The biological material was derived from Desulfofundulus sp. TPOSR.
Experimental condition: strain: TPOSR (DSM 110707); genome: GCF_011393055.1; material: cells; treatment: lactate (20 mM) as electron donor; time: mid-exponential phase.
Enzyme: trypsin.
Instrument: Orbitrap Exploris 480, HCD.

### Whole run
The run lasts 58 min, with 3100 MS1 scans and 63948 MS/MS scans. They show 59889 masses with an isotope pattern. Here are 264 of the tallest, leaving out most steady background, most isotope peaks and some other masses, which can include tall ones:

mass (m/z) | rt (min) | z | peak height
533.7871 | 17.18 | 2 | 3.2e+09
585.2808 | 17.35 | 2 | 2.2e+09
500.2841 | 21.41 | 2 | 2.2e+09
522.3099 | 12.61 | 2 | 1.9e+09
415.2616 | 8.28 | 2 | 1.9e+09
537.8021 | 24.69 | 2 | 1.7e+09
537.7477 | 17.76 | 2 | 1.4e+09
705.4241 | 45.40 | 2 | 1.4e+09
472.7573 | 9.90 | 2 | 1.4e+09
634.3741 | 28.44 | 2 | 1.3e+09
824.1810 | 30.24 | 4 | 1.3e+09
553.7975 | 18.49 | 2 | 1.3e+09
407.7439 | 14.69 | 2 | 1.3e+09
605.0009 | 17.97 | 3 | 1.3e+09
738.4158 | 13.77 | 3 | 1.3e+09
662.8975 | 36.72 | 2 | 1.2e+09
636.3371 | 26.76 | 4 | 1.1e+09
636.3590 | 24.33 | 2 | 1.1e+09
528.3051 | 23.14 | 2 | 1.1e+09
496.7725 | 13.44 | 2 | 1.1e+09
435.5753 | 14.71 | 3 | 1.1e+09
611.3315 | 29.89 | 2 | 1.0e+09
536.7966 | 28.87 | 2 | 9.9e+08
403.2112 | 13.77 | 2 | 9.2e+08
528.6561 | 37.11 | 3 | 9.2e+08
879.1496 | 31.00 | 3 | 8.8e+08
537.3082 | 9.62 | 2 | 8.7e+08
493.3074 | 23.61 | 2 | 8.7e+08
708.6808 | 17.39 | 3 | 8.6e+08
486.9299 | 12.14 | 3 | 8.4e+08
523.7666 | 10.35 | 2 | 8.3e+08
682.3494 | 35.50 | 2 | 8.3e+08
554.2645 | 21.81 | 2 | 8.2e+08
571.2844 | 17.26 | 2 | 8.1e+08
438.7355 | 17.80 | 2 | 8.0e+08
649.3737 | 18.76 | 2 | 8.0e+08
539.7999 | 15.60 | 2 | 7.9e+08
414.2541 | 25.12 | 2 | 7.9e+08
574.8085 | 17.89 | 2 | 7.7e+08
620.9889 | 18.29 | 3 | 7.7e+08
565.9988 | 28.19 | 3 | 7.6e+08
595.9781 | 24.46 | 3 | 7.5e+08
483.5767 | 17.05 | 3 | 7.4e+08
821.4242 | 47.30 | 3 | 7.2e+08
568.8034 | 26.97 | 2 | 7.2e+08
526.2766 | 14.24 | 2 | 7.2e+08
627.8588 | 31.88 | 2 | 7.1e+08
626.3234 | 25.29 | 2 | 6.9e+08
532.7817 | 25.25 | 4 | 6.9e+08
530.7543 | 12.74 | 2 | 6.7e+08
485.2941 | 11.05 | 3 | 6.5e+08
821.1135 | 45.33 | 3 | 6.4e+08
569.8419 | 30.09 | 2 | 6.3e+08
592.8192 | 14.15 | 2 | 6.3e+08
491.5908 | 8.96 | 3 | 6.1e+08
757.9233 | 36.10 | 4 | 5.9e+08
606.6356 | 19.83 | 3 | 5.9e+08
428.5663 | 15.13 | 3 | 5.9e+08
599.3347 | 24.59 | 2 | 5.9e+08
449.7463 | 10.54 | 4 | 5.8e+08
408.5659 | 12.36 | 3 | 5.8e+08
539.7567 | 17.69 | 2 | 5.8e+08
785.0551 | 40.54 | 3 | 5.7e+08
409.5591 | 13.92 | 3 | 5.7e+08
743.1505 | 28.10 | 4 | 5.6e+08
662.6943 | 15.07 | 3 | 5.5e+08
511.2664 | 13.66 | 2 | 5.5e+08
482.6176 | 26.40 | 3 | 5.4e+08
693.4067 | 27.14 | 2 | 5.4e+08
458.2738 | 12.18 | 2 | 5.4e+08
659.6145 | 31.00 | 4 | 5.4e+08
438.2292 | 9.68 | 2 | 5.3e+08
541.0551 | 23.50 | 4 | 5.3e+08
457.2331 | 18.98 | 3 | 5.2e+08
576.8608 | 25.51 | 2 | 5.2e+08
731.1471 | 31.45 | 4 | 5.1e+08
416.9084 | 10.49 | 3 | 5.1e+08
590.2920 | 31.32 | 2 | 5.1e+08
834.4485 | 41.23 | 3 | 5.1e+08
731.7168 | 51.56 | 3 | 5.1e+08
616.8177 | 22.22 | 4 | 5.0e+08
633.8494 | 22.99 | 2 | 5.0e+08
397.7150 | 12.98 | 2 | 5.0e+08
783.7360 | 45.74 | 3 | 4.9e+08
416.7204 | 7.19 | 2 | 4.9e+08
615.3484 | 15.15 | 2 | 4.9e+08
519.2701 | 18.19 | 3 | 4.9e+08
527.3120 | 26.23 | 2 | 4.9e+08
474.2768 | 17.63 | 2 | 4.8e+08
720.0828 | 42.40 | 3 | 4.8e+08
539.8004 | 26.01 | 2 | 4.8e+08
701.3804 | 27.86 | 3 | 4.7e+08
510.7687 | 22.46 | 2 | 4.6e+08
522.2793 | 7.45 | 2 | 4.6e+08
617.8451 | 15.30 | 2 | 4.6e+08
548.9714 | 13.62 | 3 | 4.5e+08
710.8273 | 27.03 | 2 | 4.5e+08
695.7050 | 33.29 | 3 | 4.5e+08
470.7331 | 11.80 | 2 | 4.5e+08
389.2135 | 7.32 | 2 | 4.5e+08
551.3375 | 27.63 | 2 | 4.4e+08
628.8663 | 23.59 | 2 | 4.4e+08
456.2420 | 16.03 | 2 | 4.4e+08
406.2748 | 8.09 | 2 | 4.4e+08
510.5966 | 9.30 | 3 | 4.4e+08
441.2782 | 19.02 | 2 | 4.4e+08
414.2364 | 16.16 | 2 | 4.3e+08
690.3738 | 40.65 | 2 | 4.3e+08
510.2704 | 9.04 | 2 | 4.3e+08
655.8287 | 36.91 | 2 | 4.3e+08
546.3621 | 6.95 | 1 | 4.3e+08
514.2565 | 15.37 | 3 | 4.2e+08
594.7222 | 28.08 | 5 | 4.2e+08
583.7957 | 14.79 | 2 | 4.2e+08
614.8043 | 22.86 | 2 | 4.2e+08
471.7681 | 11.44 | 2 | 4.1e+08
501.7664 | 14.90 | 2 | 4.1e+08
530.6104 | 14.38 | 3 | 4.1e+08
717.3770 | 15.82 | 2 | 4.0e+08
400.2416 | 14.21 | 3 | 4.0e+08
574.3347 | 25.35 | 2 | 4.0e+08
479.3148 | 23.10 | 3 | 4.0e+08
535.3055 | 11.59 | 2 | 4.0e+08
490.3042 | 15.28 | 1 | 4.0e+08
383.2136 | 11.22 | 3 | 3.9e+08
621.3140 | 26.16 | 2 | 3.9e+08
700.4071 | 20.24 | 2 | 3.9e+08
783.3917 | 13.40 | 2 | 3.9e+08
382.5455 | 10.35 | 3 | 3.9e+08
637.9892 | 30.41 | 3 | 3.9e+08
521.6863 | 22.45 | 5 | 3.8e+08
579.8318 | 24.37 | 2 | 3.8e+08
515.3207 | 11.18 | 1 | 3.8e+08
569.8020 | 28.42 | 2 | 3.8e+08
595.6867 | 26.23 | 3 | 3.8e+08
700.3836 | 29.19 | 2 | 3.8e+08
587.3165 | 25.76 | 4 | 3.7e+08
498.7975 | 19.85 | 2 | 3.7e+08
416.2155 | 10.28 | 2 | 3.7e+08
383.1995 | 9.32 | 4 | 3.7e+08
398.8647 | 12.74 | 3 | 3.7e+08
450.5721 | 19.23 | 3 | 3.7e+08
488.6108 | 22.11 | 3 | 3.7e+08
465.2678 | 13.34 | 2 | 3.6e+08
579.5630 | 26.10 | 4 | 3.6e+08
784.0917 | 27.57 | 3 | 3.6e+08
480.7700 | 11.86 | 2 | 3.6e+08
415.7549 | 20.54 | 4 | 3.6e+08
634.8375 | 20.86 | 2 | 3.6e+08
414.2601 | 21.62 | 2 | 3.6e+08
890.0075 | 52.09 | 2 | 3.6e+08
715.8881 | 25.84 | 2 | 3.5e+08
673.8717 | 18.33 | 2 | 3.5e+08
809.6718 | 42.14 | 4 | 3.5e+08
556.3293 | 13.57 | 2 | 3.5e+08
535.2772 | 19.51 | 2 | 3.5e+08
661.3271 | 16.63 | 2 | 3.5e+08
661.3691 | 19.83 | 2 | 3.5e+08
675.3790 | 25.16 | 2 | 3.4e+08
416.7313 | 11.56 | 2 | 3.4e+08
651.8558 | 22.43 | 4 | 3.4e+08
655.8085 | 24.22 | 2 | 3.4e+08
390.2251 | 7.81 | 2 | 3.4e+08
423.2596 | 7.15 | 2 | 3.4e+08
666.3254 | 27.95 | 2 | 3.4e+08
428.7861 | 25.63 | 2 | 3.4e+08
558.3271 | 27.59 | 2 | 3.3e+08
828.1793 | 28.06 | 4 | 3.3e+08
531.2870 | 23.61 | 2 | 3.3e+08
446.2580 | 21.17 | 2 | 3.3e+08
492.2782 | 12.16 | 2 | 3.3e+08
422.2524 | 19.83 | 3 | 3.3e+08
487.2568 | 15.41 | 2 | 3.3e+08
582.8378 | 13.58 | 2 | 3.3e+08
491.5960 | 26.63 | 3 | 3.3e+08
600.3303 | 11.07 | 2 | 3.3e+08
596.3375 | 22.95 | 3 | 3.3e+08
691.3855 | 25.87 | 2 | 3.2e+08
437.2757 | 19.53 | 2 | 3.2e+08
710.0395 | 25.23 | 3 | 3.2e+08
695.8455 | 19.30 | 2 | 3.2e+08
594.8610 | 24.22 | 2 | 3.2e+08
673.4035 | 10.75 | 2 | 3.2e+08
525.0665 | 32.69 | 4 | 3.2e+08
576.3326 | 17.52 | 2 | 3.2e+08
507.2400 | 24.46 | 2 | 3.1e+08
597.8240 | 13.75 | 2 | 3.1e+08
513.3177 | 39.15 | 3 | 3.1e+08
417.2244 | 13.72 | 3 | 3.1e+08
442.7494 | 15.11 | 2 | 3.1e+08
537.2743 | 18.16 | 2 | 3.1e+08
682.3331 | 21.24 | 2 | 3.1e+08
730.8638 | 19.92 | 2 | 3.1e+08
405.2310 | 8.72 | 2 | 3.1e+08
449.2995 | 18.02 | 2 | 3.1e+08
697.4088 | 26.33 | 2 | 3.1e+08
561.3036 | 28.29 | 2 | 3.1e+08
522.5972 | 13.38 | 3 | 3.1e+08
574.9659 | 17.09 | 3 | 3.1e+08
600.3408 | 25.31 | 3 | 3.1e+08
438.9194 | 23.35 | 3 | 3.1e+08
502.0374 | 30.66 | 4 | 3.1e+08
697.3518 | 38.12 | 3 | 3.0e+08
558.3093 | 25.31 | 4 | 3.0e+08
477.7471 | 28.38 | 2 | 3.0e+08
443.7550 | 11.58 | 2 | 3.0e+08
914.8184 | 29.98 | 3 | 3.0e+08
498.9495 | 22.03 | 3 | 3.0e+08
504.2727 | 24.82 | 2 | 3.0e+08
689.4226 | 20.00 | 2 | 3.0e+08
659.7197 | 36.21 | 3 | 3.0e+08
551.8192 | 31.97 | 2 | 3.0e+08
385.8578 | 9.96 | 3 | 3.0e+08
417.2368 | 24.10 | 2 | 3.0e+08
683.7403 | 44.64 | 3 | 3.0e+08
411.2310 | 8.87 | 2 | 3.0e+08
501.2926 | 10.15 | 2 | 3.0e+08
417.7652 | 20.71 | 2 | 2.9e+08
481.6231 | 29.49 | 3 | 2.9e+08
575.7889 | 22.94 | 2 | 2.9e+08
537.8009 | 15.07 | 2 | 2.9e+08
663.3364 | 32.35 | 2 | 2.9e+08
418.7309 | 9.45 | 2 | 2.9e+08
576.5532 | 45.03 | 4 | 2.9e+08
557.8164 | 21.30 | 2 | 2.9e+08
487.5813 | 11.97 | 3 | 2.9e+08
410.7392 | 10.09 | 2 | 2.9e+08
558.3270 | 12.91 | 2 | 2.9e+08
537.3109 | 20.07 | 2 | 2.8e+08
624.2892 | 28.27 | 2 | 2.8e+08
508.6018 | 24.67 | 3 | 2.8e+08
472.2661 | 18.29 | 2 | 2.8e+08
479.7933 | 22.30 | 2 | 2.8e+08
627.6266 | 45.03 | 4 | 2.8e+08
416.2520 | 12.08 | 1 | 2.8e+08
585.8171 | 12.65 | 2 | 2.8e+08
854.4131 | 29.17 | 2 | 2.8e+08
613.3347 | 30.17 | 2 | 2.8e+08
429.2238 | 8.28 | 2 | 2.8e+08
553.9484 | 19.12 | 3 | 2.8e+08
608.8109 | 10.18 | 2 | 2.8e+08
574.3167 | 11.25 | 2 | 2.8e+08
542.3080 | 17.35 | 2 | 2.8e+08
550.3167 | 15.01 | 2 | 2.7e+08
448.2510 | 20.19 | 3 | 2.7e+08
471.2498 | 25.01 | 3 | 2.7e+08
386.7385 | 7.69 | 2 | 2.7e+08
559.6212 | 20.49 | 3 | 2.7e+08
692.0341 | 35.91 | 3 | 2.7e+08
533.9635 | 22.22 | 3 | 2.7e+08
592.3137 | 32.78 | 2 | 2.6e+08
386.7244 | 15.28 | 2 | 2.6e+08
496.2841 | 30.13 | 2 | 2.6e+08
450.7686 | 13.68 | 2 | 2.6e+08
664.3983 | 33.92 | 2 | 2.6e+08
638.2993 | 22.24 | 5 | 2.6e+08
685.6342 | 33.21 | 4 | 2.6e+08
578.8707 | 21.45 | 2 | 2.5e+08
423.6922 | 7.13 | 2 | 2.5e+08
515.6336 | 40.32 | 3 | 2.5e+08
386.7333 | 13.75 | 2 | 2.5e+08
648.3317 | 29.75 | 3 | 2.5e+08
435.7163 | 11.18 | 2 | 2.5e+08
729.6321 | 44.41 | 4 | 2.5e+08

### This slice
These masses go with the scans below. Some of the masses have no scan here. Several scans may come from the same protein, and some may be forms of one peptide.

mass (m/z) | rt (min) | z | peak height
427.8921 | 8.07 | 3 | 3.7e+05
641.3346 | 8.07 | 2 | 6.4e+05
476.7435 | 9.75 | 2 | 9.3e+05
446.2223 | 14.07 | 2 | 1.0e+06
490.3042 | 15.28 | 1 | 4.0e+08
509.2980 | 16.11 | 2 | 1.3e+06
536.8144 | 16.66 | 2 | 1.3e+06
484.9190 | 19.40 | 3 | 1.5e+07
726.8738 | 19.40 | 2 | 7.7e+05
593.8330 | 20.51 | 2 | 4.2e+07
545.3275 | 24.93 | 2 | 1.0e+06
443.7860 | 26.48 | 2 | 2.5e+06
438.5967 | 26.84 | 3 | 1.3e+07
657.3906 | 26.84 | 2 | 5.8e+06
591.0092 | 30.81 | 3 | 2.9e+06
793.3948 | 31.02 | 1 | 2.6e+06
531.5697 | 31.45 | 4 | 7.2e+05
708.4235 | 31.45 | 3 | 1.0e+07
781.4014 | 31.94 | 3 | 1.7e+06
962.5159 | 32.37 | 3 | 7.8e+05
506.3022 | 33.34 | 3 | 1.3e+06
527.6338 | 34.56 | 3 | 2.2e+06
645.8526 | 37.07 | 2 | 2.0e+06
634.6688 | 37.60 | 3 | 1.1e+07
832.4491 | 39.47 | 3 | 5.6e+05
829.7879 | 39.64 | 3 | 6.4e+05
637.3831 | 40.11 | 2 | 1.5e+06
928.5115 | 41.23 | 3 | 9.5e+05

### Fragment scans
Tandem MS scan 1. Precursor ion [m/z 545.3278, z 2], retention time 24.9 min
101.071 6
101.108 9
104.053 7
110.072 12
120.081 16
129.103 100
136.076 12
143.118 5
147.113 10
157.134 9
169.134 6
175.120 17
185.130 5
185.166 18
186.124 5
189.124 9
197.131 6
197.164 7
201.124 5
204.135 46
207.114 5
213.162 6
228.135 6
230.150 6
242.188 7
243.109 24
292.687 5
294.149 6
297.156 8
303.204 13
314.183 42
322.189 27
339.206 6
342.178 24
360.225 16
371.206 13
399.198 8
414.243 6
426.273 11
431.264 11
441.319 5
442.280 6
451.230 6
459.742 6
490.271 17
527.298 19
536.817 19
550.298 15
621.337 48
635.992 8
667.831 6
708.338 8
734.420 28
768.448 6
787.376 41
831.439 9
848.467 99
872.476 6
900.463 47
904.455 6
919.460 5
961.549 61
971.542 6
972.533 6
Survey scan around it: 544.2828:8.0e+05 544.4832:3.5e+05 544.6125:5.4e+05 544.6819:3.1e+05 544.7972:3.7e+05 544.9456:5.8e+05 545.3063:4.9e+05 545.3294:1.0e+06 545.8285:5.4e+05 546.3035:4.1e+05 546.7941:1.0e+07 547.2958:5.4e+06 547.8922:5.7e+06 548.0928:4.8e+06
Peak labels: a1 = 101.11; imm(F) = 120.08; y1 = 175.12; b2 = 242.19; y2 = 322.19; b3-NH3 = 339.21; y3 = 451.23; precursor-NH3++ = 536.82; y4 = 550.30; y5 = 621.34; y6 = 734.42; y7-NH3 = 831.44; y7 = 848.47; y8 = 961.55
What it could be:
1. KLNLAVEFR - near certain

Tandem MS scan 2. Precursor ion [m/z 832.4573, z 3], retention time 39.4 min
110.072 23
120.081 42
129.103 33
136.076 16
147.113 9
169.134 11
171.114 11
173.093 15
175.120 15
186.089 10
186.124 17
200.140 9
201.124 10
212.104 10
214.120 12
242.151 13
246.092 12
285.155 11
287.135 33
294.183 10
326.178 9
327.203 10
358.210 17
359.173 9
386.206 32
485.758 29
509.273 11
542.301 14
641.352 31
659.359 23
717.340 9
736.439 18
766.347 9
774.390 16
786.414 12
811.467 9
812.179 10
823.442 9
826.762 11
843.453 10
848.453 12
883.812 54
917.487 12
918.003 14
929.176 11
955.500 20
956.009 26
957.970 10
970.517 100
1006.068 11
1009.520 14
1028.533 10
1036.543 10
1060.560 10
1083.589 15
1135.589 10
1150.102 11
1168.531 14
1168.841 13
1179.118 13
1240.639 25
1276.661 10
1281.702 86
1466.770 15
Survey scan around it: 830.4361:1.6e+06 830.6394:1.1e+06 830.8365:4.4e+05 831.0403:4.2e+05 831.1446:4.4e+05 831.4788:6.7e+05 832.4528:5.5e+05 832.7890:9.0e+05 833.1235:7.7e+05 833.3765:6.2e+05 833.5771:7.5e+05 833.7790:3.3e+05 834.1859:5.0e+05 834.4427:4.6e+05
Peak labels: imm(H) = 110.07; imm(F) = 120.08; int(VA) = 171.11; b2 = 173.09; y1 = 175.12; int(AN) = 186.09; int(NV-CO) = 186.12; int(NV) = 214.12; int(ANV) = 285.16; b3 = 287.14; int(VLN) = 327.20; a4 = 358.21; b4 = 386.21; y8++ = 485.76; y9++ = 542.30; y11++ = 641.35; y5 = 659.36; y6 = 774.39; b8 = 811.47; precursor-NH3+++ = 826.76; y8 = 970.52; y9 = 1083.59; y11 = 1281.70; y13 = 1466.77
What it could be:
1. TANVVLNVAFGQPTLPVDTHVFR - near certain

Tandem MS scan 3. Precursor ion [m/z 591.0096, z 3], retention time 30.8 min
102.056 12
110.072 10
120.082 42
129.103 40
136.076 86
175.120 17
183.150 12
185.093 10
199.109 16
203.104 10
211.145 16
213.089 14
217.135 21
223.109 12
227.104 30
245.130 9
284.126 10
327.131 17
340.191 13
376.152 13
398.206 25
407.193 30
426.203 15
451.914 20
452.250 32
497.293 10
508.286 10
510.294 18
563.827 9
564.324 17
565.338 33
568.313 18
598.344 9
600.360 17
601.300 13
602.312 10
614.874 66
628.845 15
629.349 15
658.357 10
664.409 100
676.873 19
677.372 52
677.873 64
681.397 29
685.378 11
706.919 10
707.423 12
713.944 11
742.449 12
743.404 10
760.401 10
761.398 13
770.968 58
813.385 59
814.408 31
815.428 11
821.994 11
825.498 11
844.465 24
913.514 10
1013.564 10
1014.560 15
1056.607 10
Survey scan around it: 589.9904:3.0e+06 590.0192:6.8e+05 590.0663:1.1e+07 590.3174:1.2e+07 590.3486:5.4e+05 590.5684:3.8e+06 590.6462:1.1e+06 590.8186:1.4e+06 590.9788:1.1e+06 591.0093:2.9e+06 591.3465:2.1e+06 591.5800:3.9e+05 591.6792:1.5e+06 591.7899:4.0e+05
Peak labels: a1 = 102.06; y1-H2O = 129.10; a2 = 203.10; b2-H2O = 213.09; b4-H2O = 327.13; b5-H2O = 426.20; b10-NH3++ = 497.29; y9++ = 565.34; y10++ = 614.87; y11++ = 664.41; y12++ = 713.94; y13++ = 742.45; y6-H2O = 743.40; y14++ = 770.97; y8-NH3 = 1013.56
What it could be:
1. ETGGVVVVLRDITERK - very likely

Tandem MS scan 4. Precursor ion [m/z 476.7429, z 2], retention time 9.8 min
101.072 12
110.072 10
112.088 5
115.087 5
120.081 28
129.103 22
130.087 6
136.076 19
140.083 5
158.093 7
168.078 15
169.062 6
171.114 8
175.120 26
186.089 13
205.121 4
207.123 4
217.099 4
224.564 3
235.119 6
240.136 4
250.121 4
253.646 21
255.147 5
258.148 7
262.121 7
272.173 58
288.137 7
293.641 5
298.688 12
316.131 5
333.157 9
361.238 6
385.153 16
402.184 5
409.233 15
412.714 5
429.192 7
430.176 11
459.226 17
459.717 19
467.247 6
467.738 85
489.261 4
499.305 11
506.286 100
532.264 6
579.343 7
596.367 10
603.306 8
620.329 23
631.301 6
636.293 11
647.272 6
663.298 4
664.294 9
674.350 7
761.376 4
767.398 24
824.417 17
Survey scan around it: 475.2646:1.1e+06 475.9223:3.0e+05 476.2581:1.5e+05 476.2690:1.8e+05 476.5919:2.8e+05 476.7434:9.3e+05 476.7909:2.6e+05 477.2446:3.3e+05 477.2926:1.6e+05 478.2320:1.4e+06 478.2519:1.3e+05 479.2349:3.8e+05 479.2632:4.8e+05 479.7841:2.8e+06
Peak labels: a1 = 101.07; imm(H) = 110.07; imm(R-NH3) = 112.09; imm(F) = 120.08; a2 = 158.09; b2-H2O = 168.08; b2-NH3 = 169.06; y1 = 175.12; b2 = 186.09; int(PH-CO) = 207.12; int(PH) = 235.12; y4++ = 253.65; y2-NH3 = 255.15; int(FN) = 262.12; y2 = 272.17; b3-NH3 = 316.13; b3 = 333.16; y3 = 409.23; y7++ = 412.71; b4-H2O = 429.19; b4-NH3 = 430.18; precursor-H2O++ = 467.74; y4-NH3 = 489.26; y4 = 506.29; y5-NH3 = 603.31; y5 = 620.33; b6-H2O = 663.30; y6 = 767.40; y7 = 824.42
What it could be:
1. QGFNPHPR - near certain

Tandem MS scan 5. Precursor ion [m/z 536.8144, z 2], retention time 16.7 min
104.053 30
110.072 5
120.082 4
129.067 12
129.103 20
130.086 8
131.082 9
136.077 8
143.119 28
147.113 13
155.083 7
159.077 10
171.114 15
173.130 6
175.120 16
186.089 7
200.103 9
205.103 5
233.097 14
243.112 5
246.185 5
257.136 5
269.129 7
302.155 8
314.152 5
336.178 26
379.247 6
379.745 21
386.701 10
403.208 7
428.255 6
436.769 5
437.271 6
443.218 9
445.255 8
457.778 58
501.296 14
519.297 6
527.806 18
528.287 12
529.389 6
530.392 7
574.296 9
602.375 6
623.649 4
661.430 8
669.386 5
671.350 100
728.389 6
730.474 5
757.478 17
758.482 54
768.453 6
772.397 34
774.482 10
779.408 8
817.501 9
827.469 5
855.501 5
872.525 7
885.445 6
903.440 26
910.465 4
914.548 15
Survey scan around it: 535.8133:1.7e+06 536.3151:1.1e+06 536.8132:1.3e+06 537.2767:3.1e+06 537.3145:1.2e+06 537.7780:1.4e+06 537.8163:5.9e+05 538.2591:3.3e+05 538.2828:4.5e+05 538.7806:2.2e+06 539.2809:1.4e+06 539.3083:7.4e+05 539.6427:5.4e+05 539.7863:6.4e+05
Peak labels: y1-H2O = 129.10; y1-NH3 = 130.09; a2 = 131.08; y1 = 147.11; b2 = 159.08; y2 = 246.19; y8++ = 457.78; y9++ = 501.30; precursor-H2O++ = 527.81; b6 = 528.29; y5 = 602.38; y6 = 730.47; y7 = 817.50; y8 = 914.55
What it could be:
1. ASPSKGWLVK - near certain

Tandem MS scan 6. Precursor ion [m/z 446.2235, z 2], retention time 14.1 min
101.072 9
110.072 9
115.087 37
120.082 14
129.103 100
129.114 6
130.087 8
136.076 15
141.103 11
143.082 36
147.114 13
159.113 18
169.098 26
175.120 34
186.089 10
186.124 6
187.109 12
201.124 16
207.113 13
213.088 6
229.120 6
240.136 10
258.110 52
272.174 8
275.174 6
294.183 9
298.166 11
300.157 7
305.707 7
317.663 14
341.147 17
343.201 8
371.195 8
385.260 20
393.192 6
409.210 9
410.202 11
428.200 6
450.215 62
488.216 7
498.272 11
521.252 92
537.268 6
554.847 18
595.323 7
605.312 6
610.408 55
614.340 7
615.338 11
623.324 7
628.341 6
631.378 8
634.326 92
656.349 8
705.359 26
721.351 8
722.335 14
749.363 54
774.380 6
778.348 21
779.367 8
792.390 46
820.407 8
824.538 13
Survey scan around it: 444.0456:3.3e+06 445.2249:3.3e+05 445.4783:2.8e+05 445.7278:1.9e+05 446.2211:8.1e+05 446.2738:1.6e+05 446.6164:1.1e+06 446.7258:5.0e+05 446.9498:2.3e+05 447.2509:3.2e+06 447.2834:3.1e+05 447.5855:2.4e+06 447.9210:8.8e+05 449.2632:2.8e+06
Peak labels: a2 = 115.09; imm(R) = 129.11; b2 = 143.08; y1 = 175.12; b3 = 258.11; int(ADL) = 300.16; a4 = 343.20; b4 = 371.20; y3 = 393.19; y4 = 450.22; y5 = 521.25; y7 = 749.36; y8 = 820.41
What it could be:
1. AADLAGSMR - near certain

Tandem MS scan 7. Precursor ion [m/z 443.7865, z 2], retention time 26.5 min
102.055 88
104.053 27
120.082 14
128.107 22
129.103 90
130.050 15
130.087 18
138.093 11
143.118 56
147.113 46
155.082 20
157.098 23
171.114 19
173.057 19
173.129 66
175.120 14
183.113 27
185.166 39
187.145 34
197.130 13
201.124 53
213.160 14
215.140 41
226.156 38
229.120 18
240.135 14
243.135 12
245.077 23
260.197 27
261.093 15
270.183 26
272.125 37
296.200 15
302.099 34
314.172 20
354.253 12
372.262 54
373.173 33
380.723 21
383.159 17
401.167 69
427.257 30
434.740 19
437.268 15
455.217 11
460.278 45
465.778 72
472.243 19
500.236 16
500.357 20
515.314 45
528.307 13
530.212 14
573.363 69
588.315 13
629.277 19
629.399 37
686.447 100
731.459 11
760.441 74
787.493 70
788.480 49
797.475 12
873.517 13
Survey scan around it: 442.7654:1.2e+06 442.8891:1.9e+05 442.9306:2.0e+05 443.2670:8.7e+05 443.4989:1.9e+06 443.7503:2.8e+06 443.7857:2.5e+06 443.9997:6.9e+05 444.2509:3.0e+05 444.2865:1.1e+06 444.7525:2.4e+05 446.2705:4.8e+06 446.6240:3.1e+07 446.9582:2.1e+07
Peak labels: imm(E) = 102.06; y1-H2O = 129.10; y1-NH3 = 130.09; y1 = 147.11; a2 = 173.13; b2-H2O = 183.11; b2 = 201.12; y2 = 260.20; b3-H2O = 296.20; int(IAE) = 314.17; int(LIAE) = 427.26; y4 = 460.28; y5 = 573.36; y6 = 686.45; y7 = 787.49
What it could be:
1. VTLIAEIK - very likely

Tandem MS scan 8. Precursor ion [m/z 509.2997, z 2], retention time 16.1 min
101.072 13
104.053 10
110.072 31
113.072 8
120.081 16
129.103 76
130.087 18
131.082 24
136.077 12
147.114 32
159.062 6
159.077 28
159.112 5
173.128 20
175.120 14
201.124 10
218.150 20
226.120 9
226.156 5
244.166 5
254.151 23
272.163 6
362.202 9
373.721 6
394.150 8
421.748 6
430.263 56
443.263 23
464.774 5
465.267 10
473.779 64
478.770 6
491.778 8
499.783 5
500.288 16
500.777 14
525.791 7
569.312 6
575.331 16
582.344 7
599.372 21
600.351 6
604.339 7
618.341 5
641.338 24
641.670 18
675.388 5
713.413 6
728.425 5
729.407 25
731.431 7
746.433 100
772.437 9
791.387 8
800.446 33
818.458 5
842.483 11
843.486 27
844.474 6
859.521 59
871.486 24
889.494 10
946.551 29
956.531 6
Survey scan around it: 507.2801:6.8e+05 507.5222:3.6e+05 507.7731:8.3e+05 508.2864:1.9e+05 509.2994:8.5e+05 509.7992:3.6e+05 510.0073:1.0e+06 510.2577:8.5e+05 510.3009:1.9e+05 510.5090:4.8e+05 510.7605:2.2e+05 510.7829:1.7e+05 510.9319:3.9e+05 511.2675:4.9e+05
Peak labels: imm(Q) = 101.07; imm(F) = 120.08; y1-H2O = 129.10; y1-NH3 = 130.09; a2 = 131.08; y1 = 147.11; b2 = 159.08; y2-NH3 = 201.12; y2 = 218.15; int(PQ) = 226.12; a3 = 244.17; b3-H2O = 254.15; b3 = 272.16; y6++ = 373.72; y7-NH3++ = 421.75; y7++ = 430.26; y4 = 443.26; y8-H2O++ = 464.77; y8-NH3++ = 465.27; y8++ = 473.78; precursor-H2O++ = 500.29; b5 = 575.33; y5-NH3 = 582.34; y5 = 599.37; y6-NH3 = 729.41; y6 = 746.43; b7 = 800.45; a8 = 843.49; y7 = 859.52; b8 = 871.49; y8 = 946.55
What it could be:
1. ASLFRPQAK - near certain

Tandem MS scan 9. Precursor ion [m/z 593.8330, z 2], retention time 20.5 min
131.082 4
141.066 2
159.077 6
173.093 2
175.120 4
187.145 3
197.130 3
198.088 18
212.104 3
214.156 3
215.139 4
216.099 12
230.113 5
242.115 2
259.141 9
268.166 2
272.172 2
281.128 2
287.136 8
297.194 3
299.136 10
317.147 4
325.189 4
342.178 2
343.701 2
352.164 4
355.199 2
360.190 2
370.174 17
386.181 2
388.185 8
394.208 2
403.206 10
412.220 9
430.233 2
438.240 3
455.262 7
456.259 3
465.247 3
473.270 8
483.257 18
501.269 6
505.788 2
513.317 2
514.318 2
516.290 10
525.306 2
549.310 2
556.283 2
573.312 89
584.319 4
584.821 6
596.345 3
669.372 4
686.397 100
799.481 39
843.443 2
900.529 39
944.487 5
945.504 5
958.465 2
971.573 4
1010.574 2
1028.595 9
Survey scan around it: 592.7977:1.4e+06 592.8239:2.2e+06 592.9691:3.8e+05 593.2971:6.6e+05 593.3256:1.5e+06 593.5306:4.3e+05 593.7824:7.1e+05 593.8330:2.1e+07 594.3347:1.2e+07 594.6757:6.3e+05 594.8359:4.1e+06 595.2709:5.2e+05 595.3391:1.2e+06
Peak labels: a2 = 131.08; b2-H2O = 141.07; b2 = 159.08; int(AT) = 173.09; y1 = 175.12; int(TI-CO) = 187.15; int(TI-H2O) = 197.13; b3-H2O = 198.09; int(GAT-H2O) = 212.10; int(TI) = 215.14; b3 = 216.10; int(GAT) = 230.11; a4 = 259.14; b4 = 287.14; int(SGAT) = 317.15; int(INN) = 342.18; y6++ = 343.70; a5 = 360.19; b5-H2O = 370.17; y3-NH3 = 386.18; b5 = 388.19; y3 = 403.21; a6 = 473.27; b6-H2O = 483.26; b6 = 501.27; y10-H2O++ = 505.79; y4 = 516.29; y11-H2O++ = 549.31; y5-NH3 = 556.28; y5 = 573.31; precursor-H2O++ = 584.82; b7-H2O = 596.35; y6-NH3 = 669.37; y6 = 686.40; y7 = 799.48; y8 = 900.53; y9 = 971.57; y10-H2O = 1010.57; y10 = 1028.60
What it could be:
1. ASGATIIGINNR - near certain

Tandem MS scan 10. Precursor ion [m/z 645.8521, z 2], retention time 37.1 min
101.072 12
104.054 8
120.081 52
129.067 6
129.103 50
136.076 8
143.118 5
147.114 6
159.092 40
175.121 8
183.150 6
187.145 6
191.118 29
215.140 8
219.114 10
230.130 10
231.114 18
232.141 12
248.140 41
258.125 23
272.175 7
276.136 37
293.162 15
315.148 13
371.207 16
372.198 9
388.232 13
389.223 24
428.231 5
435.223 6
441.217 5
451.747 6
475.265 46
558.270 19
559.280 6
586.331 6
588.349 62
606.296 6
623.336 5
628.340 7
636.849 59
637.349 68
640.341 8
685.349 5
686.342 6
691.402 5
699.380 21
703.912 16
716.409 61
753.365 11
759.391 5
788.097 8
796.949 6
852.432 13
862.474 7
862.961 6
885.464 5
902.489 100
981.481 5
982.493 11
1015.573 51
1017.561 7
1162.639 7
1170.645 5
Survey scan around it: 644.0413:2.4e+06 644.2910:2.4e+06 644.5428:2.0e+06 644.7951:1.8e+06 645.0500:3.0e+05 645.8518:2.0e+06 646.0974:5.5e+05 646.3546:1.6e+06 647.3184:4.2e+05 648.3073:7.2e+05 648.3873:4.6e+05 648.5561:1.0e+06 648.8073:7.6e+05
Peak labels: a1 = 101.07; imm(F) = 120.08; imm(W) = 159.09; y1 = 175.12; y2 = 232.14; a2 = 248.14; b2-H2O = 258.13; b2 = 276.14; int(WQ) = 315.15; b3-H2O = 371.21; b3-NH3 = 372.20; y4 = 388.23; b3 = 389.22; int(IWQ) = 428.23; y8++ = 451.75; y5 = 475.27; b4-NH3 = 558.27; y6 = 588.35; precursor-H2O++ = 636.85; precursor-H2O++ iso1 = 637.35; b5-H2O = 685.35; y7-NH3 = 699.38; y7 = 716.41; b7-H2O = 885.46; y8 = 902.49; y9 = 1015.57; y10 = 1162.64
What it could be:
1. QFIWQLSGVGR - near certain

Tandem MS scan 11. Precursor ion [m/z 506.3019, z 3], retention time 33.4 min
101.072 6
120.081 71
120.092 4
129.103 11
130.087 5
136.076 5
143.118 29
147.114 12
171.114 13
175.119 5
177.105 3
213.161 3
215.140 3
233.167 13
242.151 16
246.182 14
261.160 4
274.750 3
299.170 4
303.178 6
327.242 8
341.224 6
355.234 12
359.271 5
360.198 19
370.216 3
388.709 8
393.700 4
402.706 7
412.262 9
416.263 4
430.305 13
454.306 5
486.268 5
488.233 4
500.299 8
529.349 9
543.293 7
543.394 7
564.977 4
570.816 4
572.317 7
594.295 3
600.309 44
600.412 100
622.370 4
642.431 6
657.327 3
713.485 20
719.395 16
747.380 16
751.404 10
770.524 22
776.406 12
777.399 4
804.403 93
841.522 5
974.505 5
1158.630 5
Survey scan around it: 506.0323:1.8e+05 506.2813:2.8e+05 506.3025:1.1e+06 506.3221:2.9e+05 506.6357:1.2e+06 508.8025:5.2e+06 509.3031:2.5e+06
Peak labels: imm(F) = 120.08; y1-H2O = 129.10; y1-NH3 = 130.09; y1 = 147.11; int(IV) = 213.16; int(GLA) = 242.15; y2 = 246.18; int(IGLA) = 355.23; y3 = 359.27; b8-H2O++ = 393.70; b8++ = 402.71; y4 = 430.31; b4 = 486.27; precursor-H2O+++ = 500.30; b5 = 543.29; y5 = 543.39; b12-H2O++ = 570.82; a6 = 572.32; b6 = 600.31; y6 = 600.41; y7 = 713.49; b7 = 747.38; y8 = 770.52; a8 = 776.41; b8 = 804.40; b10 = 974.51; b12 = 1158.63
What it could be:
1. SRELGGFGIGLAIVK - near certain
Another precursor seems to contribute: GLQALILGAR, charge 2, m/z 506.32; its peaks: b2 = 171.11; y1 = 175.12; b3 = 299.17; y3 = 303.18; y4 = 416.26; y5 = 529.35; y6 = 642.43

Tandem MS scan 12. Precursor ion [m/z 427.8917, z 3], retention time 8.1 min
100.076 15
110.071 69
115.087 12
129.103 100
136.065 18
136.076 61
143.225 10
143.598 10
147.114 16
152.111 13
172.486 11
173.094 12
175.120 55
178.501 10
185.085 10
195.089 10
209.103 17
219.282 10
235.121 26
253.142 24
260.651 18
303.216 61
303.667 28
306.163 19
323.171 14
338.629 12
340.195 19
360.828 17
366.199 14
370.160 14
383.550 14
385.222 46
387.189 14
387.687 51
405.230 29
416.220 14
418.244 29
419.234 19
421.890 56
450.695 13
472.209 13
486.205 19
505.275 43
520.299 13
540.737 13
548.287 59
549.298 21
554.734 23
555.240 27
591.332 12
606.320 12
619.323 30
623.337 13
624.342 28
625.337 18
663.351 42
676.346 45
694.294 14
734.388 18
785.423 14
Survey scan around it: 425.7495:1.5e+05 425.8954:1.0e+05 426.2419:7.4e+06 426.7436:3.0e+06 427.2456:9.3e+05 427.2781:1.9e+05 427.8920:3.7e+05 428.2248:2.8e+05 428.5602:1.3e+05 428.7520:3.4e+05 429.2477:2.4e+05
Peak labels: imm(Y) = 136.08; y2-NH3++ = 143.60; y2++ = 152.11; y1 = 175.12; y4++ = 253.14; y2 = 303.22; y5++ = 303.67; y6-H2O++ = 323.17; b3 = 385.22; y3 = 418.24; precursor-H2O+++ = 421.89; y4 = 505.28; b4 = 548.29; a5 = 591.33; y5 = 606.32; b5 = 619.32; y6 = 663.35; b6 = 676.35; y7 = 734.39
What it could be:
1. N[Deamidated]RIYAGTSDKR - near certain

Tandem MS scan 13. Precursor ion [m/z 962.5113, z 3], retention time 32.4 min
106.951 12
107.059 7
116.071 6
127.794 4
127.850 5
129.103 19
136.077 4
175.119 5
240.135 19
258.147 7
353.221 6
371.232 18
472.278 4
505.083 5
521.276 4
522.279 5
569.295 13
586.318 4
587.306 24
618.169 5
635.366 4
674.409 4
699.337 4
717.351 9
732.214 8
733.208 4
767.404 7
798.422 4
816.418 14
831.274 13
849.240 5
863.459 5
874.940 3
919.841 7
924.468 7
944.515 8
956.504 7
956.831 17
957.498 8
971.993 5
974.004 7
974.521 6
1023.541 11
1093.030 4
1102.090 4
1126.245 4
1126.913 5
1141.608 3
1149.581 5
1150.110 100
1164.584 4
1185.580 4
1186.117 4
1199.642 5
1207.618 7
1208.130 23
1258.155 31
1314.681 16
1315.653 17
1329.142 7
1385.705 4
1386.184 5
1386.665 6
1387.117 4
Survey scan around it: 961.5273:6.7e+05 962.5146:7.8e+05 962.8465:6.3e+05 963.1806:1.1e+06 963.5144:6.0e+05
Peak labels: y1 = 175.12; b2-H2O = 240.14; b2 = 258.15; b3-H2O = 353.22; b3 = 371.23; b4 = 472.28; b5-H2O = 569.30; b5 = 587.31; y6 = 674.41; y16++ = 874.94; y17++ = 924.47; precursor-H2O+++ = 956.50; precursor-NH3+++ = 956.83; y18++ = 974.00; y19++ = 1023.54; y22-NH3++ = 1141.61; y22++ = 1150.11; y23++ = 1207.62; y24++ = 1258.16; y25++ = 1314.68
What it could be:
1. EKITDPGVVVVSESGINSREDMLALAR - very likely

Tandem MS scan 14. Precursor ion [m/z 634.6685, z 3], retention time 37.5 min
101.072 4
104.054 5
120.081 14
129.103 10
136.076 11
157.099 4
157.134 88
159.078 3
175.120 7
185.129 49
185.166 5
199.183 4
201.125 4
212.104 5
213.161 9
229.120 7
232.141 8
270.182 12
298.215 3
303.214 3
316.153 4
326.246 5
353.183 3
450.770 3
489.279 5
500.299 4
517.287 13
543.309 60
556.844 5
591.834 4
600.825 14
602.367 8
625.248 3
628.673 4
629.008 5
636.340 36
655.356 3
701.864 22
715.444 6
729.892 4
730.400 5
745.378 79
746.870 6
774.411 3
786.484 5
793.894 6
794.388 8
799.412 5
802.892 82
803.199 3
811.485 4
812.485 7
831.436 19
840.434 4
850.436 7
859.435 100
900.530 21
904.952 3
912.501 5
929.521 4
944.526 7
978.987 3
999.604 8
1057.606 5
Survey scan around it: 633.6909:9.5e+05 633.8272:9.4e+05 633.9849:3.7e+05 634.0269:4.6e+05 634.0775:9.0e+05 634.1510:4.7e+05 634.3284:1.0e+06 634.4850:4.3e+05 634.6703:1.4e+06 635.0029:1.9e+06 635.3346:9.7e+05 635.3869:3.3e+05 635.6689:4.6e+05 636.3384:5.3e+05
Peak labels: imm(M) = 104.05; int(GV-CO) = 129.10; int(GV) = 157.10; a2 = 157.13; y1 = 175.12; b2 = 185.13; int(VI-CO) = 185.17; int(LD-CO) = 201.13; int(VI) = 213.16; int(LD) = 229.12; y2 = 232.14; int(GVI) = 270.18; b3 = 298.22; int(LDS) = 316.15; y4 = 517.29; y10++ = 543.31; y11++ = 600.83; y12++ = 636.34; y13++ = 701.86; y14++ = 745.38; y15-H2O++ = 793.89; y7-NH3 = 799.41; y15++ = 802.89; y16-H2O++ = 850.44; y16++ = 859.44; y8-NH3 = 912.50; y8 = 929.52
What it could be:
1. AILDSMADGVIALDREGR - near certain

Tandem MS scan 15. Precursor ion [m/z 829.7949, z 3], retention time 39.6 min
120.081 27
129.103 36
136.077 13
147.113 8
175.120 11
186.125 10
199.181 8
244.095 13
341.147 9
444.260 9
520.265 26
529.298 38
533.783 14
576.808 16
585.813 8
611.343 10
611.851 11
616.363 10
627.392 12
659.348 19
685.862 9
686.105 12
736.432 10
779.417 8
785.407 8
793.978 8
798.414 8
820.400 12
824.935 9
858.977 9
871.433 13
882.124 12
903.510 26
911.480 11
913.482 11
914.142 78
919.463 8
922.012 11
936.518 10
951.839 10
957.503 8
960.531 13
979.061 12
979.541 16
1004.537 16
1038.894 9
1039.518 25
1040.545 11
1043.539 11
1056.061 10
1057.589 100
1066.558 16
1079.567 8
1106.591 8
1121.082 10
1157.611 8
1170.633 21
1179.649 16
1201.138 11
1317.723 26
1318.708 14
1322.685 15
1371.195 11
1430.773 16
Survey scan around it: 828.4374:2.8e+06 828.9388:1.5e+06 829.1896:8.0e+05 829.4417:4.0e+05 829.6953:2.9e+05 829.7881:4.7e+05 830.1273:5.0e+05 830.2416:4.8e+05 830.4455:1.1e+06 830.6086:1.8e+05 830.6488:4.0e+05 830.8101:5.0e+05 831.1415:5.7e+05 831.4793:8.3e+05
Peak labels: imm(F) = 120.08; y1-H2O = 129.10; y1 = 147.11; b11-H2O++ = 520.27; y10++ = 529.30; b12-H2O++ = 576.81; b12++ = 585.81; y5 = 616.36; b13++ = 659.35; y15-NH3++ = 779.42; y8 = 903.51; b9 = 913.48; y9 = 960.53; b11-H2O = 1039.52; y10-NH3 = 1040.55; y10 = 1057.59; y12 = 1317.72; b14 = 1430.77
What it could be:
1. MGRPVFGPAGSIFLPGSTVVQEIK - very likely

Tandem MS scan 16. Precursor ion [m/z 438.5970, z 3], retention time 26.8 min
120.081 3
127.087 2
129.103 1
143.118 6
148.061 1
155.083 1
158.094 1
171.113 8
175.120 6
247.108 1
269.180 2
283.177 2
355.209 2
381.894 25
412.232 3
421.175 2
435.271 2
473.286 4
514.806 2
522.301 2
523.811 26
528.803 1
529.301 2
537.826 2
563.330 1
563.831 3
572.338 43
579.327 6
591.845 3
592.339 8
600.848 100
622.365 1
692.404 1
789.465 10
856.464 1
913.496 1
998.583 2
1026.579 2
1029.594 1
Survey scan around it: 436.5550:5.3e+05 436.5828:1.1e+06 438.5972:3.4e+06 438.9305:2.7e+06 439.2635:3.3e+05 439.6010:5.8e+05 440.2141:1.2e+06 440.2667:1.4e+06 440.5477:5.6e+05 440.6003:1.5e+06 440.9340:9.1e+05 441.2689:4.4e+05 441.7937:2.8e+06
Peak labels: imm(F) = 120.08; int(GP-CO) = 127.09; a2 = 143.12; int(GP) = 155.08; y1-NH3 = 158.09; b2 = 171.11; y1 = 175.12; int(PTR) = 355.21; y10+++ = 381.89; int(GPTR) = 412.23; y3 = 435.27; y8++ = 473.29; y9-H2O++ = 514.81; y4 = 522.30; y9++ = 523.81; y10-H2O++ = 563.33; y10-NH3++ = 563.83; y10++ = 572.34; y5 = 579.33; y11-H2O++ = 591.85; y11-NH3++ = 592.34; y11++ = 600.85; b6 = 622.37; y6 = 692.40; y7 = 789.47; a10 = 998.58; b10 = 1026.58; y9-NH3 = 1029.59
What it could be:
1. LGPTRPLGSFLR - near certain

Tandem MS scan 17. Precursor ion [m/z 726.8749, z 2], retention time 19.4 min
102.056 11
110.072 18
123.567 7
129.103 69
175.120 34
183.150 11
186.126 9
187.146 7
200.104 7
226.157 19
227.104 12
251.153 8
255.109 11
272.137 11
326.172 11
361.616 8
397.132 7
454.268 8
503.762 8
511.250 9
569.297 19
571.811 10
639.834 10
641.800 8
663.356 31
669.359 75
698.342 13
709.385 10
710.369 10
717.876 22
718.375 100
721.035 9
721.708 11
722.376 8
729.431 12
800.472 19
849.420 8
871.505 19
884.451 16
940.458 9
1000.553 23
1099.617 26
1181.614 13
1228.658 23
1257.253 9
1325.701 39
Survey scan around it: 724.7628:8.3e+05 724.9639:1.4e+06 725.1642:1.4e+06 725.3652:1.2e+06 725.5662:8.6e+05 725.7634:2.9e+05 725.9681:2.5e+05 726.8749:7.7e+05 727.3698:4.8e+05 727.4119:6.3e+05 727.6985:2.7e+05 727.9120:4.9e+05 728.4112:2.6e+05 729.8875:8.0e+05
Peak labels: imm(E) = 102.06; imm(H) = 110.07; y1 = 175.12; b2-NH3 = 255.11; b2 = 272.14; y4 = 569.30; y10++ = 669.36; y5 = 698.34; precursor-H2O++ = 717.88; b7 = 884.45; y7 = 940.46; y9 = 1181.61
What it could be:
1. DRQILEEHWAR - near certain

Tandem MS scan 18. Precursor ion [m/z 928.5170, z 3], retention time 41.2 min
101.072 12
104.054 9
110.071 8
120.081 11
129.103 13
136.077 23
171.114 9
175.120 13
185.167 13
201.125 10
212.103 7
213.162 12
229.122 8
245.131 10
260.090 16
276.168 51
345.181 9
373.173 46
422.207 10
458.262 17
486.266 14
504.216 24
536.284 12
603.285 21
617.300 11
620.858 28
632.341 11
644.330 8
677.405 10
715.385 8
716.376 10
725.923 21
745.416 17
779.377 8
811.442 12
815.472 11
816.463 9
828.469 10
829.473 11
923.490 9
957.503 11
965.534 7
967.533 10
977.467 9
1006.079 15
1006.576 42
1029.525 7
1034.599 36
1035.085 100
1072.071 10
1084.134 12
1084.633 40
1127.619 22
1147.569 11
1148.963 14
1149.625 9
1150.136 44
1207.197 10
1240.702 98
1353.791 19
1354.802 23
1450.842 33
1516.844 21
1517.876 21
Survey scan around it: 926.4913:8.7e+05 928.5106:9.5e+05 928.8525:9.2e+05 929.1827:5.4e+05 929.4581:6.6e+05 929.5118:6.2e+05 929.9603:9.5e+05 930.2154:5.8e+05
Peak labels: imm(M) = 104.05; imm(Y) = 136.08; y1 = 175.12; b2 = 201.13; int(SGD) = 260.09; y2 = 276.17; a4 = 345.18; b4 = 373.17; a5 = 458.26; b5 = 486.27; b6 = 617.30; y12++ = 620.86; y6 = 632.34; y13++ = 677.41; b7 = 716.38; y7 = 745.42; y15++ = 815.47; y19++ = 1006.08; y20++ = 1034.60; y21++ = 1084.13; y22++ = 1149.63; y12 = 1240.70; y13 = 1353.79; y13 iso1 = 1354.80; y14 = 1516.84
What it could be:
1. LSGDIMVGPNGLLYLPVGNKLAAVDTR - near certain

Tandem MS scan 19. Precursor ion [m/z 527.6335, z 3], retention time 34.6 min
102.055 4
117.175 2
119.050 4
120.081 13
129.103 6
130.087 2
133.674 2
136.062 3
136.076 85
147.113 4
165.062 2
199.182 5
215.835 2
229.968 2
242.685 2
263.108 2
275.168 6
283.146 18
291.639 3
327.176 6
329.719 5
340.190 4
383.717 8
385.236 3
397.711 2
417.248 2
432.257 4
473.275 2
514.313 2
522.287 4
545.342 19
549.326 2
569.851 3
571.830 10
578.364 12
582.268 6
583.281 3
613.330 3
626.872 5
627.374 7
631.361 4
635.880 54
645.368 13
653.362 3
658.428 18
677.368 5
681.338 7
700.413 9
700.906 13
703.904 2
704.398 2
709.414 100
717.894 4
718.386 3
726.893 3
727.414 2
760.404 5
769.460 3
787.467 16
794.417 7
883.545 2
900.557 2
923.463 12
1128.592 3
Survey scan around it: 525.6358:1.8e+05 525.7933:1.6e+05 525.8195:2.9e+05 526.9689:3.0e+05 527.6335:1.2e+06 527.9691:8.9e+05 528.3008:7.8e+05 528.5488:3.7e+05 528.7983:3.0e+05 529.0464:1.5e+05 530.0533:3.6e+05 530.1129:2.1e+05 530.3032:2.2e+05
Peak labels: imm(E) = 102.06; imm(F) = 120.08; y1-H2O = 129.10; y1-NH3 = 130.09; imm(Y) = 136.08; y1 = 147.11; a2 = 283.15; b4++ = 291.64; y5++ = 329.72; y6-H2O++ = 385.24; b6++ = 397.71; y3 = 432.26; y4 = 545.34; y9-NH3++ = 569.85; y9++ = 578.36; b4 = 582.27; y10-H2O++ = 626.87; y10-NH3++ = 627.37; y10++ = 635.88; b10++ = 653.36; y5 = 658.43; b5 = 681.34; y11-H2O++ = 700.41; y11-NH3++ = 700.91; y11++ = 709.41; b11++ = 717.89; y6-H2O = 769.46; y6 = 787.47; b6 = 794.42; y7 = 900.56; b7 = 923.46
What it could be:
1. YFDRVLELLREK - near certain

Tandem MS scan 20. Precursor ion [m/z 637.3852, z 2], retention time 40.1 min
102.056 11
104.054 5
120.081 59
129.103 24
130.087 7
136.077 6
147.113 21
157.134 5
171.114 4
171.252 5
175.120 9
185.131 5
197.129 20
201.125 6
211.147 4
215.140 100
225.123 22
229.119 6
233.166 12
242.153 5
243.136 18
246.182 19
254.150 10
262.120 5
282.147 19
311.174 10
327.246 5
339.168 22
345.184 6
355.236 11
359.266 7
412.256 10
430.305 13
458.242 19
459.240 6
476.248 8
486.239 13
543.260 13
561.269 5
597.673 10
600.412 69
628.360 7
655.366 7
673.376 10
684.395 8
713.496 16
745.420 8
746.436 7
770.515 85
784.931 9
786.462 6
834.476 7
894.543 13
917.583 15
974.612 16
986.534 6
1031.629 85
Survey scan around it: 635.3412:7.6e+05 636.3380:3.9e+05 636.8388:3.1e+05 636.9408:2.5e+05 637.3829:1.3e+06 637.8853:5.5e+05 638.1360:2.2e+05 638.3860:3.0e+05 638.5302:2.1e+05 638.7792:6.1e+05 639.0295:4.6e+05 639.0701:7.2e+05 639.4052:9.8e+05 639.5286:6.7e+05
Compared with scan 11, the neutral mass is about 243.13 Da lighter. Recurring here: scan 11's y1, y2, y3, y4, y6, y7 and y8. Shifted by that mass: scan 11's b4 to 243.14 (b2 here), b8 to 561.27 (b6 here).
Peak labels: a1 = 102.06; imm(F) = 120.08; y1-H2O = 129.10; y1-NH3 = 130.09; y1 = 147.11; int(LG) = 171.11; a2 = 215.14; b2-H2O = 225.12; int(GLA) = 242.15; b2 = 243.14; y2 = 246.18; int(GGF) = 262.12; b3-H2O = 282.15; b4-H2O = 339.17; int(IGLA) = 355.24; y3 = 359.27; y4 = 430.31; b5-H2O = 486.24; b6-H2O = 543.26; b6 = 561.27; y6 = 600.41; y7 = 713.50; y8 = 770.52; y9 = 917.58; y10 = 974.61; y11 = 1031.63
What it could be:
1. ELGGFGIGLAIVK - near certain

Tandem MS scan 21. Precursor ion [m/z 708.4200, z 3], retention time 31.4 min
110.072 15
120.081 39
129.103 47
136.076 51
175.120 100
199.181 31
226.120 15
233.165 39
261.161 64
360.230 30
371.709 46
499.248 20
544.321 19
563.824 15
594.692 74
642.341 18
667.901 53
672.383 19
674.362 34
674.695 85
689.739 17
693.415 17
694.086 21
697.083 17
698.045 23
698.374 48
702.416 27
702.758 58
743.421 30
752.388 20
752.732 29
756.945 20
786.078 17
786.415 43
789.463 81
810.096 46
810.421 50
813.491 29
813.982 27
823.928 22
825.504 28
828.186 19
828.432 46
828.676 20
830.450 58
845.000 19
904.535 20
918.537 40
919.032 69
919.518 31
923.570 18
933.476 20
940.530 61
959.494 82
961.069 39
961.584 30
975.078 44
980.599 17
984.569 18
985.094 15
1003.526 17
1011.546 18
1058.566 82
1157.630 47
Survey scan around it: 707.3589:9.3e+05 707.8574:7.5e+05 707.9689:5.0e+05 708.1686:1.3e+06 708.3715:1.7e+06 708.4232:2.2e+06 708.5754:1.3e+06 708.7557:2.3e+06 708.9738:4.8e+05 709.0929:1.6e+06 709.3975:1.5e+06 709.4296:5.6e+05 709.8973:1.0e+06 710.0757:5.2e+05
Against scan 16, this peptide measures about 809.47 Da heavier. Recurring here: that scan's y1 and y7. Shifted by that mass: that scan's b2 to 980.60 (b9 here).
Peak labels: imm(F) = 120.08; y1 = 175.12; a2 = 199.18; y10-NH3++ = 563.82; y16+++ = 594.69; b12++ = 667.90; precursor-H2O+++ = 702.42; precursor-NH3+++ = 702.76; y14++ = 756.95; y7 = 789.46; y15++ = 813.49; b16++ = 845.00; b17++ = 918.54; b17++ iso1 = 919.03; b8 = 923.57; y17-NH3++ = 940.53; b18++ = 975.08; b9 = 980.60
What it could be:
1. LIDRIQALGPTRPLGSFLR - very likely

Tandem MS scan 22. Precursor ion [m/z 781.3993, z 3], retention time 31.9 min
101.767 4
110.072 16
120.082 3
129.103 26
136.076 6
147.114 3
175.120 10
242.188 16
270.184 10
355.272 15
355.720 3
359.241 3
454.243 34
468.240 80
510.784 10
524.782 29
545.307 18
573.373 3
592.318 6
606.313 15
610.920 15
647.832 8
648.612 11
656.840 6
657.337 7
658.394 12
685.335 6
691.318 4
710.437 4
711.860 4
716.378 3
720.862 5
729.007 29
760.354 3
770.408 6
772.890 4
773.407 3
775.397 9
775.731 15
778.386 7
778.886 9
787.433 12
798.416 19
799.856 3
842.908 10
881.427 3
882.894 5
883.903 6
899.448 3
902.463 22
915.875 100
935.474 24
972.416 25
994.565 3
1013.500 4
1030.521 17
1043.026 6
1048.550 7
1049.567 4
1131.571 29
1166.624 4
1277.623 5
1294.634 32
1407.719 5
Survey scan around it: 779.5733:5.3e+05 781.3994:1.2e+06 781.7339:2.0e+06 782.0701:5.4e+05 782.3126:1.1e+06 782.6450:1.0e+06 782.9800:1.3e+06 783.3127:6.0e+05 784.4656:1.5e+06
Peak labels: imm(H) = 110.07; imm(Y) = 136.08; y1 = 175.12; y3 = 359.24; b8++ = 468.24; b9++ = 524.78; y5 = 545.31; b10++ = 606.31; b11-H2O++ = 647.83; b11++ = 656.84; a6 = 657.34; y6 = 658.39; b6 = 685.34; b12-H2O++ = 711.86; b12++ = 720.86; y7-NH3 = 770.41; y13++ = 772.89; precursor-H2O+++ = 775.40; precursor-NH3+++ = 775.73; b13++ = 778.39; b13++ iso1 = 778.89; y7 = 787.43; b7 = 798.42; b14++ = 842.91; b15++ = 899.45; y8 = 902.46; b8 = 935.47; y9-NH3 = 1013.50; y9 = 1030.52; b9 = 1048.55; y10 = 1131.57; y11 = 1294.63; y12 = 1407.72
What it could be:
1. GNLDRELHIYTQDEIGELAR - near certain

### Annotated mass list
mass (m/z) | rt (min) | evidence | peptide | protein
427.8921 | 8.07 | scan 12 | N[Deamidated]RIYAGTSDKR | Outer membrane protein assembly factor BamB, contains PQQ-like beta-propeller repeat (A0A1M6FQJ2)
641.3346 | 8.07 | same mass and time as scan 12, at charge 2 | N[Deamidated]RIYAGTSDKR | Outer membrane protein assembly factor BamB, contains PQQ-like beta-propeller repeat (A0A1M6FQJ2)
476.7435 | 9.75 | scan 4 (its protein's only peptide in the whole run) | QGFNPHPR | Radical SAM-linked protein (A0A1M6FIU3) (rests on one peptide)
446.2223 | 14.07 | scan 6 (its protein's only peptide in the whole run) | AADLAGSMR | Hydrogenase iron-sulfur subunit (A0A6N7ISM8) (rests on one peptide)
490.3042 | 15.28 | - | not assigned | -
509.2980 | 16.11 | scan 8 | ASLFRPQAK | histidine kinase (A0A1M6CFJ7)
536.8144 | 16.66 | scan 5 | ASPSKGWLVK | trpC
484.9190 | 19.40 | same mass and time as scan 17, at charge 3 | DRQILEEHWAR | Precorrin-2 C20-methyltransferase (A0A1M6DKB7)
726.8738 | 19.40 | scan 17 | DRQILEEHWAR | Precorrin-2 C20-methyltransferase (A0A1M6DKB7)
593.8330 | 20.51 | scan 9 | ASGATIIGINNR | trpC
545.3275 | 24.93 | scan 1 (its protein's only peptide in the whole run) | KLNLAVEFR | Ubiquinone/menaquinone biosynthesis C-methylase UbiE (A0A1M6JTX8) (rests on one peptide)
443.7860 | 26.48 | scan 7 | VTLIAEIK | trpC
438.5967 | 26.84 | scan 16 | LGPTRPLGSFLR | trpC
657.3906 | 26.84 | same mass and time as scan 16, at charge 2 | LGPTRPLGSFLR | trpC
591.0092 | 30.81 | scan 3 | ETGGVVVVLRDITERK | histidine kinase (A0A1M6CFJ7)
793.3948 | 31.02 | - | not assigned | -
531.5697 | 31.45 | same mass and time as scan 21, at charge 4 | LIDRIQALGPTRPLGSFLR | trpC
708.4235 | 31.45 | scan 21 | LIDRIQALGPTRPLGSFLR | trpC
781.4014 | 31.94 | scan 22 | GNLDRELHIYTQDEIGELAR | histidine kinase (A0A1M6CFJ7)
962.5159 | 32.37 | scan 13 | EKITDPGVVVVSESGINSREDMLALAR | trpC
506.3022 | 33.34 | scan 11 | SRELGGFGIGLAIVK | histidine kinase (A0A1M6CFJ7)
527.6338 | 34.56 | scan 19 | YFDRVLELLREK | Precorrin-2 C20-methyltransferase (A0A1M6DKB7)
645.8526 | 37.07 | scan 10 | QFIWQLSGVGR | Outer membrane protein assembly factor BamB, contains PQQ-like beta-propeller repeat (A0A1M6FQJ2)
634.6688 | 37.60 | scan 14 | AILDSMADGVIALDREGR | histidine kinase (A0A1M6CFJ7)
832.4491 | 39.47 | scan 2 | TANVVLNVAFGQPTLPVDTHVFR | nth
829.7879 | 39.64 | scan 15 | MGRPVFGPAGSIFLPGSTVVQEIK | Outer membrane protein assembly factor BamB, contains PQQ-like beta-propeller repeat (A0A1M6FQJ2)
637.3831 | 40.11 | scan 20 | ELGGFGIGLAIVK | histidine kinase (A0A1M6CFJ7)
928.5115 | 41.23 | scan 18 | LSGDIMVGPNGLLYLPVGNKLAAVDTR | Outer membrane protein assembly factor BamB, contains PQQ-like beta-propeller repeat (A0A1M6FQJ2)

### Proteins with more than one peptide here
- Scans 3, 8, 11, 14, 20 and 22: 6 peptides of histidine kinase (SAMN02745219_00661, A0A1M6CFJ7, Desulfofundulus thermosubterraneus). These scans cover residues 77-96, 121-138, 214-229, 320-328 and 415-429 of its 463 residues.
- Scans 5, 7, 9, 13, 16 and 21: 6 peptides of Indole-3-glycerol phosphate synthase (trpC, A0A1M6HGS7, Desulfofundulus thermosubterraneus). These scans cover residues 26-44, 49-56, 58-67, 177-188 and 205-231 of its 264 residues.
- Scans 10, 12, 15 and 18: 4 peptides of Outer membrane protein assembly factor BamB, contains PQQ-like beta-propeller repeat (SAMN02745219_01514, A0A1M6FQJ2, Desulfofundulus thermosubterraneus). These scans cover residues 47-84, 99-122 and 335-345 of its 394 residues.
- Scans 17 and 19: 2 peptides of Precorrin-2 C20-methyltransferase (SAMN02745219_00953, A0A1M6DKB7, Desulfofundulus thermosubterraneus). These scans cover residues 69-79 and 181-192 of its 236 residues.